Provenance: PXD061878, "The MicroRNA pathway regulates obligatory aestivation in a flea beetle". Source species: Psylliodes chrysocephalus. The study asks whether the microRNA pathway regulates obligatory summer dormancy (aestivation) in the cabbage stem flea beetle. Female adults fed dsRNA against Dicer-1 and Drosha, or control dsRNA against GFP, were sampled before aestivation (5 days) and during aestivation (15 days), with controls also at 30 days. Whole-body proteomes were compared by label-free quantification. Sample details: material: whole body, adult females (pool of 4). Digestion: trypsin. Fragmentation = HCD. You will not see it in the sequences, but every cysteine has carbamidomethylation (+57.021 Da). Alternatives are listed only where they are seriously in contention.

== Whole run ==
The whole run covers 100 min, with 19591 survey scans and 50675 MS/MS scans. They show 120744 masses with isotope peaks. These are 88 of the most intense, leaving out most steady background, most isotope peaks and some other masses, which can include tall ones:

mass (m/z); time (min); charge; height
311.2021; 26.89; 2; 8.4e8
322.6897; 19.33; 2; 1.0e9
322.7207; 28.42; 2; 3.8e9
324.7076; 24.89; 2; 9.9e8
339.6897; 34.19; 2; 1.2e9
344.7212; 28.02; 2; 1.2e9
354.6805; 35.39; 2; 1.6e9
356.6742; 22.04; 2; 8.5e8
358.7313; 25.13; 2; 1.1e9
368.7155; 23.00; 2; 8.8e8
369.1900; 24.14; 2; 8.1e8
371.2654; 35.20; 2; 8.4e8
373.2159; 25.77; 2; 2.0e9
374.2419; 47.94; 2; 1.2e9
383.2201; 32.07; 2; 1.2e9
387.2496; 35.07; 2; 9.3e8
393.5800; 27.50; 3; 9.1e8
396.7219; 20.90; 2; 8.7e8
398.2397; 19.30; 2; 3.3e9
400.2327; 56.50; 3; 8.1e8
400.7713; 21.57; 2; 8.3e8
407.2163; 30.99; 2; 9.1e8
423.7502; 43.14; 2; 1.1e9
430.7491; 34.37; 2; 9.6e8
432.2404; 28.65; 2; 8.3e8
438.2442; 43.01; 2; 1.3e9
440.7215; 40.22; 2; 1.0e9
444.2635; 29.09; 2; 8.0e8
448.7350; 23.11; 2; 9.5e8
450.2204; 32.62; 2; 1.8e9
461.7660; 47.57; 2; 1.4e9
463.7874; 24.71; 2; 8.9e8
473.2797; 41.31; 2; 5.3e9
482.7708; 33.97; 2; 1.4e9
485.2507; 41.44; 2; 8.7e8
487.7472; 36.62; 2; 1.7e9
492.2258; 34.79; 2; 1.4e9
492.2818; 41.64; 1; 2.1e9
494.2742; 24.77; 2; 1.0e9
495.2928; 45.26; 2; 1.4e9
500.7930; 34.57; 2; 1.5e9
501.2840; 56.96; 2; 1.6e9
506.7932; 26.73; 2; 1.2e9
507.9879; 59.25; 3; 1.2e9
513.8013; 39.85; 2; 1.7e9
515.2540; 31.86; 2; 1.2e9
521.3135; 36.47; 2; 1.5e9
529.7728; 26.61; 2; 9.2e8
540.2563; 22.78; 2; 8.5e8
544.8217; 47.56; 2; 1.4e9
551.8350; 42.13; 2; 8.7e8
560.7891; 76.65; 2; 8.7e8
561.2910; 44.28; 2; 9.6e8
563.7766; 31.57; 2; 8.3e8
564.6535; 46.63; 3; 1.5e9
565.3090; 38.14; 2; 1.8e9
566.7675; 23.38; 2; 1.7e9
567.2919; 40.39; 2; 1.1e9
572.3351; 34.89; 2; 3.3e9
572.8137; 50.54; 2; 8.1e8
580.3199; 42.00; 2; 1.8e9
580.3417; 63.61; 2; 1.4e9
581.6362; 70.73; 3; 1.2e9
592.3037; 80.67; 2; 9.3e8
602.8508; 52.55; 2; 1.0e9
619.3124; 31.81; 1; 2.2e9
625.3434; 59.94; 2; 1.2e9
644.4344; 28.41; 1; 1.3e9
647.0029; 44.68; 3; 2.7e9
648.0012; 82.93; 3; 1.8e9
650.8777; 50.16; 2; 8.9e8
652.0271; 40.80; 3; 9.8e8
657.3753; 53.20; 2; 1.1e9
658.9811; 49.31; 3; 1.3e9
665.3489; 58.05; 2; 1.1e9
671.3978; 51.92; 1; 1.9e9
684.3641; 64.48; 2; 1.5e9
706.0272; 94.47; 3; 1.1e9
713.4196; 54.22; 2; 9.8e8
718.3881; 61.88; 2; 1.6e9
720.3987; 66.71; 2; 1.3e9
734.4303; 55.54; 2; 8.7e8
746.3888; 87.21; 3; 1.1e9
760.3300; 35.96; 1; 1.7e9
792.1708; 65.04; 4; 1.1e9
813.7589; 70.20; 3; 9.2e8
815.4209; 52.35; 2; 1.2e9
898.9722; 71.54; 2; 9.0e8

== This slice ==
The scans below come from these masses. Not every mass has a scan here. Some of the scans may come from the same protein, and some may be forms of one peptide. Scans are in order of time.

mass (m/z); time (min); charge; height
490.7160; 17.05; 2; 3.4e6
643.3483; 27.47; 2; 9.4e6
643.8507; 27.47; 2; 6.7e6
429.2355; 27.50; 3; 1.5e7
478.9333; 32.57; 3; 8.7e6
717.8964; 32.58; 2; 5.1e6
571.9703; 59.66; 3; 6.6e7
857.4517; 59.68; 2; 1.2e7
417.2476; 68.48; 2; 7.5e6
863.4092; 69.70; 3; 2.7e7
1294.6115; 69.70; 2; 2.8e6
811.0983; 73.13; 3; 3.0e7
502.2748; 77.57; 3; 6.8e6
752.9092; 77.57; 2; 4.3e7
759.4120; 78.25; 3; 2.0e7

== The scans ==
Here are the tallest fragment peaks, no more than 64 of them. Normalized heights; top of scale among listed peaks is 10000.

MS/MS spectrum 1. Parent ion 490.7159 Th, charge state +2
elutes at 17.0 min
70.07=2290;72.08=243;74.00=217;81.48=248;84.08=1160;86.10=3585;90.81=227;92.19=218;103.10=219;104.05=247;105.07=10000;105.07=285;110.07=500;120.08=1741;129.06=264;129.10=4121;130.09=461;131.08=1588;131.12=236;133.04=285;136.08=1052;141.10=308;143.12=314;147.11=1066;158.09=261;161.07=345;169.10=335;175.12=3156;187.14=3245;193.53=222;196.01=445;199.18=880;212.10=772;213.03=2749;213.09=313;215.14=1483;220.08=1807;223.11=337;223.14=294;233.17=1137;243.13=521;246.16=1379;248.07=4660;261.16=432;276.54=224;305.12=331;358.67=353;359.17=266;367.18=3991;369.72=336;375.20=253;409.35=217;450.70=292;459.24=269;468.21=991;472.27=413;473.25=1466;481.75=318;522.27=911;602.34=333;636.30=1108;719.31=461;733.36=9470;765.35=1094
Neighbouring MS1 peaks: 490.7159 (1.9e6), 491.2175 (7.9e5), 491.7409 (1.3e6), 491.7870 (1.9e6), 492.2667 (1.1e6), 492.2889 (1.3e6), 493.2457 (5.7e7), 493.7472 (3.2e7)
Likeliest peptide: SCPNFEAR (strong, 95%)
Fragment assignments:
ion	m/z
imm(P)	70.07
imm(F)	120.08
imm(C(cam))	133.04
y1-NH3	158.09
y1	175.12
a2	220.08
y2	246.16
b2	248.07
y6-NH3^2	358.67
int. PNF	359.17
y6^2	367.18
y3	375.20
y4	522.27
y5	636.30
y6	733.36

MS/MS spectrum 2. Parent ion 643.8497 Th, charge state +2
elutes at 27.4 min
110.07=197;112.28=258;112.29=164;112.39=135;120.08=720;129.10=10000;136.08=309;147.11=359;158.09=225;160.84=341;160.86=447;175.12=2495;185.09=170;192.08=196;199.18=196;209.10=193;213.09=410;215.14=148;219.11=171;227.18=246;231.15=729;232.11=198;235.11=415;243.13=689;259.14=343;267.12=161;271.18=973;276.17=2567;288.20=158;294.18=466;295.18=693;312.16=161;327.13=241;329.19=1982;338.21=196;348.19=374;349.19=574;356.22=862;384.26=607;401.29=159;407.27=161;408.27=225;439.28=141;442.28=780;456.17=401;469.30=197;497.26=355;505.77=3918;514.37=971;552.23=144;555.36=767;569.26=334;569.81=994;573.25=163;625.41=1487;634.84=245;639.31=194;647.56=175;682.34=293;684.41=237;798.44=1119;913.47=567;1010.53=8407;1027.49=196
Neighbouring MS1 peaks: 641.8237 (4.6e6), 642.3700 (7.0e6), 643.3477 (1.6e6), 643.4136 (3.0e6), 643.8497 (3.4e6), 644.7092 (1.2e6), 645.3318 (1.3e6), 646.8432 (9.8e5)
Likeliest peptide: FKPDNELLPGR at M+1 (very strong, 99%)
Fragment assignments:
ion	m/z
imm(F)	120.08
y1-NH3	158.09
y1	175.12
int. PD-CO	185.09
int. LL-CO	199.18
int. PD	213.09
int. EL-CO	215.14
int. LL	227.18
int. EL	243.13
b2-NH3	259.14
b2	276.17
y3-NH3	312.16
int. PDN	327.13
y3	329.19
int. ELL-H2O	338.21
int. ELL	356.22
y4	442.28
int. PDNE	456.17
y9-NH3^2	497.26
y9^2	505.77
y5	555.36
int. PDNEL	569.26
y10^2	569.81
precursor-NH3^2	634.84
int. PDNELL	682.34
y6	684.41
y7	798.44
y8	913.47
y9	1010.53

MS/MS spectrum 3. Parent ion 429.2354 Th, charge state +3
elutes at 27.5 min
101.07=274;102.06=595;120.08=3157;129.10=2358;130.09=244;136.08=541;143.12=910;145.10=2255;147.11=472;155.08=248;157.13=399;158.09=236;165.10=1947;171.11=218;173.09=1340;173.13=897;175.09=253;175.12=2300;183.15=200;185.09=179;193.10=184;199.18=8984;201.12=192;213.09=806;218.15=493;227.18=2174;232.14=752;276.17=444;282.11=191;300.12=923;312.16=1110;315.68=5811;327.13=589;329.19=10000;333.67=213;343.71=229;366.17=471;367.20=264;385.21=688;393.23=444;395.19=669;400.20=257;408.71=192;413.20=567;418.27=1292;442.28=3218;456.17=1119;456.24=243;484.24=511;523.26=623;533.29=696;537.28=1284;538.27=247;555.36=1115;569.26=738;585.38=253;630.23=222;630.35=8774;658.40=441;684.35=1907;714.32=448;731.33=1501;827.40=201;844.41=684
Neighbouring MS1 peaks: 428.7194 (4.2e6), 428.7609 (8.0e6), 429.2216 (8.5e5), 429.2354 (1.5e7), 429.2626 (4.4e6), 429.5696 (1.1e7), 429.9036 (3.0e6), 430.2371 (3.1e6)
Likeliest peptide: FKPDNELLPGR (very strong, 99%)
Fragment assignments:
ion	m/z
imm(E)	102.06
imm(F)	120.08
y1-NH3	158.09
y3^2	165.10
y1	175.12
y2	232.14
b2	276.17
y3-NH3	312.16
int. PDN	327.13
y3	329.19
b6^2	366.17
y4	442.28
int. PDNE	456.17
y5	555.36
int. PDNEL	569.26
b6	731.33
b7-NH3	827.40
b7	844.41

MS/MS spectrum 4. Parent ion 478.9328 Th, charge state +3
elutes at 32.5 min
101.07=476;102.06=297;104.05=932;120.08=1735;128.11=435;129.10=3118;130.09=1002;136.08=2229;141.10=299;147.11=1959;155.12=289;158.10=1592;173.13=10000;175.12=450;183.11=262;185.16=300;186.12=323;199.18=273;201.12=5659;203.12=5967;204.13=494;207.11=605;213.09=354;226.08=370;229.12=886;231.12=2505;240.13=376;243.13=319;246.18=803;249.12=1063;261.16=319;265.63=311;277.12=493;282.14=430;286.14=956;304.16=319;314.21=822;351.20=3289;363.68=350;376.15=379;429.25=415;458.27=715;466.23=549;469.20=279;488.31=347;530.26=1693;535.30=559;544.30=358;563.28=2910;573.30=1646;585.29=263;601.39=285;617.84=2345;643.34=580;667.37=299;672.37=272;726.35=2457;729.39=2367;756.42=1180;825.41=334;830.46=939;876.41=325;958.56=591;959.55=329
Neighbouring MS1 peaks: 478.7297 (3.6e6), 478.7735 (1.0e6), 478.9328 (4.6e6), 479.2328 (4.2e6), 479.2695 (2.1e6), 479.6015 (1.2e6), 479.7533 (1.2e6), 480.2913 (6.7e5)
Likeliest peptide: TVFEKNDLEIVK (very strong, 99%)
Fragment assignments:
ion	m/z
imm(E)	102.06
imm(F)	120.08
y1-H2O	129.10
y1-NH3	130.09
y1	147.11
a2	173.13
b2-H2O	183.11
b2	201.12
y2	246.18
y4	488.31
b9-NH3^2	530.26
y9-H2O^2	535.30
y9^2	544.30
y5	601.39
y10^2	617.84
y11^2	667.37
y7	830.46
y8	958.56

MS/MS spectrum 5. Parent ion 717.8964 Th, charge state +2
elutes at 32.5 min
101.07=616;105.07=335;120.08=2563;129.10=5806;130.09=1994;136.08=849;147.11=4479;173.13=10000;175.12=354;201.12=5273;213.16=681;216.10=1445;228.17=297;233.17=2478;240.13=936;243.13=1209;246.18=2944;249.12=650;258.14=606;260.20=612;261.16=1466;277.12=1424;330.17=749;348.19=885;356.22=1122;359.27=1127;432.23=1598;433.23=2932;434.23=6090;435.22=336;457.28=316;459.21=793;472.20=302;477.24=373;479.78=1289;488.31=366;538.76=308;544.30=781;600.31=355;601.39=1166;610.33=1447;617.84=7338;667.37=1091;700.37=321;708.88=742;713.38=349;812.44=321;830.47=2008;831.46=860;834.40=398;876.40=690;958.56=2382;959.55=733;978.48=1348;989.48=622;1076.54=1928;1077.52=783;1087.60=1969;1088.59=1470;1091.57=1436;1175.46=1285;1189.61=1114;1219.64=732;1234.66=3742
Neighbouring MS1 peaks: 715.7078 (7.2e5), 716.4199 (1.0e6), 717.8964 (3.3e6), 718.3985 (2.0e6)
The same neutral mass as scan 4, in a different charge state and at about the same time. Shared peaks include that scan's y2, y4, y5, y7, y8, y9^2, y10^2 and y11^2.
Likeliest peptide: TVFEKNDLEIVK (very strong, 99%)
Fragment assignments:
ion	m/z
imm(F)	120.08
y1-H2O	129.10
y1-NH3	130.09
y1	147.11
a2	173.13
b2	201.12
int. IV	213.16
y2-H2O	228.17
int. EK-H2O	240.13
int. LE	243.13
y2	246.18
int. FE-CO	249.12
int. EK	258.14
int. FE	277.12
b3	348.19
int. LEI	356.22
y3	359.27
b4	477.24
y8^2	479.78
y4	488.31
b9^2	538.76
y9^2	544.30
y5	601.39
y10^2	617.84
y11^2	667.37
precursor-H2O^2	708.88
y7-H2O	812.44
y7	830.47
b7	834.40
y8	958.56
b9	1076.54
y9	1087.60
b10	1189.61
y10	1234.66

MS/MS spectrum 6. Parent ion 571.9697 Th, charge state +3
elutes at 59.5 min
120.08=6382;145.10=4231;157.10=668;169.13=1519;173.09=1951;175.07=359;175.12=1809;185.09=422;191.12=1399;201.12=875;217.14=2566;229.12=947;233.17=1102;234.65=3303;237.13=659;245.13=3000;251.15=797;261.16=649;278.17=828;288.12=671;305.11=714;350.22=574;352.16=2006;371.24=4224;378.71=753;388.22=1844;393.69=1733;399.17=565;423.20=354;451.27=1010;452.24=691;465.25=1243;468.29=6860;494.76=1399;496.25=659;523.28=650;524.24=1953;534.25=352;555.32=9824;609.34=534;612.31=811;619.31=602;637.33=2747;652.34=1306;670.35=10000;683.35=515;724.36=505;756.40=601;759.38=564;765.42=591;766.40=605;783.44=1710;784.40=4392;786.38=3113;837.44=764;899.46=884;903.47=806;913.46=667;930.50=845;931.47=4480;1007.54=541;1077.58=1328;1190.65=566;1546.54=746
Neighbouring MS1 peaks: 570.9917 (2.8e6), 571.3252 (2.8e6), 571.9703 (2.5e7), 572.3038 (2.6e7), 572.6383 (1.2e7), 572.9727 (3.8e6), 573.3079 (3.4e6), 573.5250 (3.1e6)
Likeliest peptide: TADVHLFFIDSPPVR (very strong, 99%)
Fragment assignments:
ion	m/z
imm(F)	120.08
a2	145.10
int. SP-CO	157.10
b2	173.09
y1	175.12
int. SP	185.09
int. ID-CO	201.12
int. ID	229.12
int. LF-CO	233.17
y4^2	234.65
int. VH	237.13
int. HL	251.15
int. LF	261.16
y5^2	278.17
b3	288.12
int. VHL	350.22
int. DVH	352.16
y3	371.24
int. ADVH	423.20
y4-NH3	451.27
int. DVHL	465.25
y4	468.29
a5	496.25
b5	524.24
y5	555.32
a6	609.34
b6-H2O	619.31
b6	637.33
y6-H2O	652.34
y6	670.35
a7	756.40
y7-H2O	765.42
b7-H2O	766.40
y7	783.44
b7	784.40
a8	903.47
b8-H2O	913.46
y8	930.50
b8	931.47
y9	1077.58
y10	1190.65

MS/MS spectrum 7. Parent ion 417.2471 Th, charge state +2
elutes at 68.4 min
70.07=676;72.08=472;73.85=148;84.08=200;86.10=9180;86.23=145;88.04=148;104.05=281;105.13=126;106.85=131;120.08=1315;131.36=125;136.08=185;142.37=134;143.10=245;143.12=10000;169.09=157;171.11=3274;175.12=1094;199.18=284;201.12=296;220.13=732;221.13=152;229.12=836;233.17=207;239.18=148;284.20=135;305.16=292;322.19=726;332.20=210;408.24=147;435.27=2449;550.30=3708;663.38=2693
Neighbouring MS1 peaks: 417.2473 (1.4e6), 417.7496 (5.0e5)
Likeliest peptide: GLLDIFR (strong, 90%); GLLDLFR (very weak, 10%)
These differ only by I and L, which have the same mass.
Fragment assignments under the best match:
ion	m/z
imm(L/I)	86.10
imm(D)	88.04
imm(F)	120.08
a2	143.12
b2	171.11
y1	175.12
int. LD-CO	201.12
int. LD	229.12
b3	284.20
y2-NH3	305.16
y2	322.19
y5^2	332.20
precursor-H2O^2	408.24
y3	435.27
y4	550.30
y5	663.38

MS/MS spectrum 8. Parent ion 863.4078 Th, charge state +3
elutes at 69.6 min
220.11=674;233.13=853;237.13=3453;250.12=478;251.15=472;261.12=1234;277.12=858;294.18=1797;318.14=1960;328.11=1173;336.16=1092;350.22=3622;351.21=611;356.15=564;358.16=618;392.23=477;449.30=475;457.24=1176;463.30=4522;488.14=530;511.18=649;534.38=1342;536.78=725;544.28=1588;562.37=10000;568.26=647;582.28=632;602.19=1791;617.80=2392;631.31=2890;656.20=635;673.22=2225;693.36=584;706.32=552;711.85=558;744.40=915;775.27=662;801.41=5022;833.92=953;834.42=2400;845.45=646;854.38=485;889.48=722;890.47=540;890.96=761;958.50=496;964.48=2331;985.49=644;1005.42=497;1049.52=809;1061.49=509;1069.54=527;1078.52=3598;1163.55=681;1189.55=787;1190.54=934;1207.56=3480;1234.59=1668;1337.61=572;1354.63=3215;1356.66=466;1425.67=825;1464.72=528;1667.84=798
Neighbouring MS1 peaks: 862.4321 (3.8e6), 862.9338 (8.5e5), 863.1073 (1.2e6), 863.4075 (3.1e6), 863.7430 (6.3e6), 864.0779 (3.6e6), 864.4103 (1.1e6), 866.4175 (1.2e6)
Likeliest peptide: VHILVPDDCNAFENYGLSSYFK (very strong, 99%)
Fragment assignments:
ion	m/z
b2	237.13
int. HI	251.15
int. FE	277.12
y2	294.18
int. PDD	328.11
b3	350.22
y3	457.24
b4	463.30
int. PDDC	488.14
a5	534.38
y4	544.28
b5	562.37
b10^2	582.28
int. PDDCN	602.19
b11^2	617.80
y5	631.31
int. PDDCNA	673.22
y6	744.40
y7	801.41
b8	889.48
y8	964.48
y17-NH3^2	1005.42
b9	1049.52
y9-NH3	1061.49
y9	1078.52
b10	1163.55
y10-H2O	1189.55
y10-NH3	1190.54
y10	1207.56
b11	1234.59
y11-NH3	1337.61
y11	1354.63
y12	1425.67

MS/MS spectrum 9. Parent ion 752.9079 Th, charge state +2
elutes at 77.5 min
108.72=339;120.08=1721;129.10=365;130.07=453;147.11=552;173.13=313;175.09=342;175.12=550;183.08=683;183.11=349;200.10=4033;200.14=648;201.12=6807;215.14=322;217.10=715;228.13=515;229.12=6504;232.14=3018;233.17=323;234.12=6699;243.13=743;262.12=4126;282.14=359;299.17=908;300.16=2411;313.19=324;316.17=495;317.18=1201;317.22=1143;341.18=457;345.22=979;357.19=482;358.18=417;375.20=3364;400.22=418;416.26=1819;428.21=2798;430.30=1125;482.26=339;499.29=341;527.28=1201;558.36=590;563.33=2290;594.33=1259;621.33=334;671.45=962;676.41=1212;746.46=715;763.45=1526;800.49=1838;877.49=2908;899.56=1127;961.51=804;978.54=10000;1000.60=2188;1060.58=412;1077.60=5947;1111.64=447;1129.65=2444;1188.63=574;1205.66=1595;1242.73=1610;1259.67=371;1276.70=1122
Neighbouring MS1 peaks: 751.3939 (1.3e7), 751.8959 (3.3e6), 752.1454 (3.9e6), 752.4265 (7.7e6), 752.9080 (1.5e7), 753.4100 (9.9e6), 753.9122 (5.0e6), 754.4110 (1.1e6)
Likeliest peptide: DIAQVTNSLFALGR (moderate, 75%); anything else (very weak, 25%)
Fragment assignments:
ion	m/z
imm(F)	120.08
y1	175.12
int. AQ	200.10
a2	201.12
int. QV	228.13
b2	229.12
y2	232.14
b3-H2O	282.14
int. AQV	299.17
b3	300.16
int. IAQ	313.19
y3	345.22
a4	400.22
y4	416.26
b4	428.21
a5	499.29
b5	527.28
y5	563.33
y11-H2O^2	594.33
y6	676.41
y7	763.45
y8	877.49
y9-NH3	961.51
y9	978.54
y10-NH3	1060.58
y10	1077.60
y11-NH3	1188.63
y11	1205.66
y12-NH3	1259.67
y12	1276.70

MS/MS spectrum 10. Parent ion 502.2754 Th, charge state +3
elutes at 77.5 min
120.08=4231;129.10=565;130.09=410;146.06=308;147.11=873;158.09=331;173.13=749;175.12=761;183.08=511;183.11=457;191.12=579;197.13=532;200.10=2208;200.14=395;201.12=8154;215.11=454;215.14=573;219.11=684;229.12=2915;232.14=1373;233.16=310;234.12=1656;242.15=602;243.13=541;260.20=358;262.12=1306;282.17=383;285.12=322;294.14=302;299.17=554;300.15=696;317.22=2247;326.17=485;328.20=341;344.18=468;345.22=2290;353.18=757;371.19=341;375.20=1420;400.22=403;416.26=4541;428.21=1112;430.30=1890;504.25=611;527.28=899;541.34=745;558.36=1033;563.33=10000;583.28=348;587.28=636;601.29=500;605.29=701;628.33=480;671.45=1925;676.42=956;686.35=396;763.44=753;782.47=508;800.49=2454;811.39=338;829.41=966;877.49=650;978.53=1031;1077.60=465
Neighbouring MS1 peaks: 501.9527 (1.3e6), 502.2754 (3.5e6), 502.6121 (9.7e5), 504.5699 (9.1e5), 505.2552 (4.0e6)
Likeliest peptide: DIAQVTNSLFALGR (moderate, 75%); anything else (very weak, 25%)
Fragment assignments:
ion	m/z
imm(F)	120.08
y1-NH3	158.09
y1	175.12
int. FA-CO	191.12
int. AQ	200.10
a2	201.12
y2-NH3	215.11
int. FA	219.11
b2	229.12
y2	232.14
int. ALG	242.15
y5^2	282.17
int. AQV	299.17
b3	300.15
y3-NH3	328.20
y3	345.22
a4	400.22
y4	416.26
b4	428.21
b5	527.28
y5	563.33
b6	628.33
y6	676.42
y7	763.44
b8-H2O	811.39
b8	829.41
y8	877.49
y9	978.53
y10	1077.60

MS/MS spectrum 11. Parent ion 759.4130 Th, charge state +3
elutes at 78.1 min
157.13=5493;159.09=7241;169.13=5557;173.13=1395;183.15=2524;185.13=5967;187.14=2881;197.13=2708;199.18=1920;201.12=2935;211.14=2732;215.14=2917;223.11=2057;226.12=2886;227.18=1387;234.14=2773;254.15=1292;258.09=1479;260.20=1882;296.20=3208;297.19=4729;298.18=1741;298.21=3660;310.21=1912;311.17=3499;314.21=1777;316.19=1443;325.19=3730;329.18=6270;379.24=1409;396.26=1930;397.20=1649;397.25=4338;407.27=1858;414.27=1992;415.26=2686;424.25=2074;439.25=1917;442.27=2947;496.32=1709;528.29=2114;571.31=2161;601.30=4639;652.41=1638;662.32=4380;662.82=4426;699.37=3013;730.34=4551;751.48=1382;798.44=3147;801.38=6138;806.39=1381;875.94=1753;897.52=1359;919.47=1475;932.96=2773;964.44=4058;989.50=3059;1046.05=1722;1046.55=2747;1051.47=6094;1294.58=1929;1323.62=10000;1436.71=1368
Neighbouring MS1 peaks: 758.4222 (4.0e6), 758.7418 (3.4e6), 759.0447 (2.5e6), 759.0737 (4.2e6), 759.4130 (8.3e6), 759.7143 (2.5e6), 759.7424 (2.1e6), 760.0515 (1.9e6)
Likeliest peptide: AGPVVTITVIPCFLYDHMIK at M+2 (strong, 90%); ALILNGYGDKDFAVVYEFLK at M+1 (very weak, 5%)
The fragments do not clearly separate these candidates.
Fragment assignments under the best match:
ion	m/z
b3	226.12
y2	260.20
a4	297.19
b4	325.19
a5	396.26
b5	424.25
y10^2	662.32
y10^2 M+1	662.82
y6	806.39
y7	919.47
y10	1323.62
y11	1436.71

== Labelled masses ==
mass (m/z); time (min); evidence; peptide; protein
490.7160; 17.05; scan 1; SCPNFEAR; Uncharacterized protein (A0A9P0GMS7)
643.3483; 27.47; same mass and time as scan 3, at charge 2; FKPDNELLPGR; Uncharacterized protein (A0A9P0GMS7)
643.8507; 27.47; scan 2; FKPDNELLPGR at M+1; Uncharacterized protein (A0A9P0GMS7)
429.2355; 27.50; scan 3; FKPDNELLPGR; Uncharacterized protein (A0A9P0GMS7)
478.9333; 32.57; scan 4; TVFEKNDLEIVK; Uncharacterized protein (A0A9P0GMS7)
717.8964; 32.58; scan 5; TVFEKNDLEIVK; Uncharacterized protein (A0A9P0GMS7)
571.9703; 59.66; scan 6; TADVHLFFIDSPPVR; Uncharacterized protein (A0A9P0GMS7)
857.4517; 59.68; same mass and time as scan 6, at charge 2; TADVHLFFIDSPPVR; Uncharacterized protein (A0A9P0GMS7)
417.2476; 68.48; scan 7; GLLDIFR; Translation initiation factor eIF2B subunit gamma (A0A9P0D770)
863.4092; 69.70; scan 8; VHILVPDDCNAFENYGLSSYFK; Uncharacterized protein (A0A9P0GMS7)
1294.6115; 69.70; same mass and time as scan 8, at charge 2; VHILVPDDCNAFENYGLSSYFK; Uncharacterized protein (A0A9P0GMS7)
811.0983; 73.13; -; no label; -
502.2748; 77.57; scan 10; DIAQVTNSLFALGR (uncertain); -
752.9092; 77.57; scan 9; DIAQVTNSLFALGR (uncertain); -
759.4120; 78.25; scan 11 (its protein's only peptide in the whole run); AGPVVTITVIPCFLYDHMIK at M+2; PDZ domain-containing protein (A0A9P0CIG3) (rests on one peptide)

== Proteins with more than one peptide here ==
- Scans 1, 2, 3, 4, 5, 6 and 8: 5 peptides of Uncharacterized protein (PSYICH_LOCUS14928, A0A9P0GMS7). These scans cover residues 1974-1988, 2010-2021, 2025-2032 and 2067-2099 of its 2132 residues.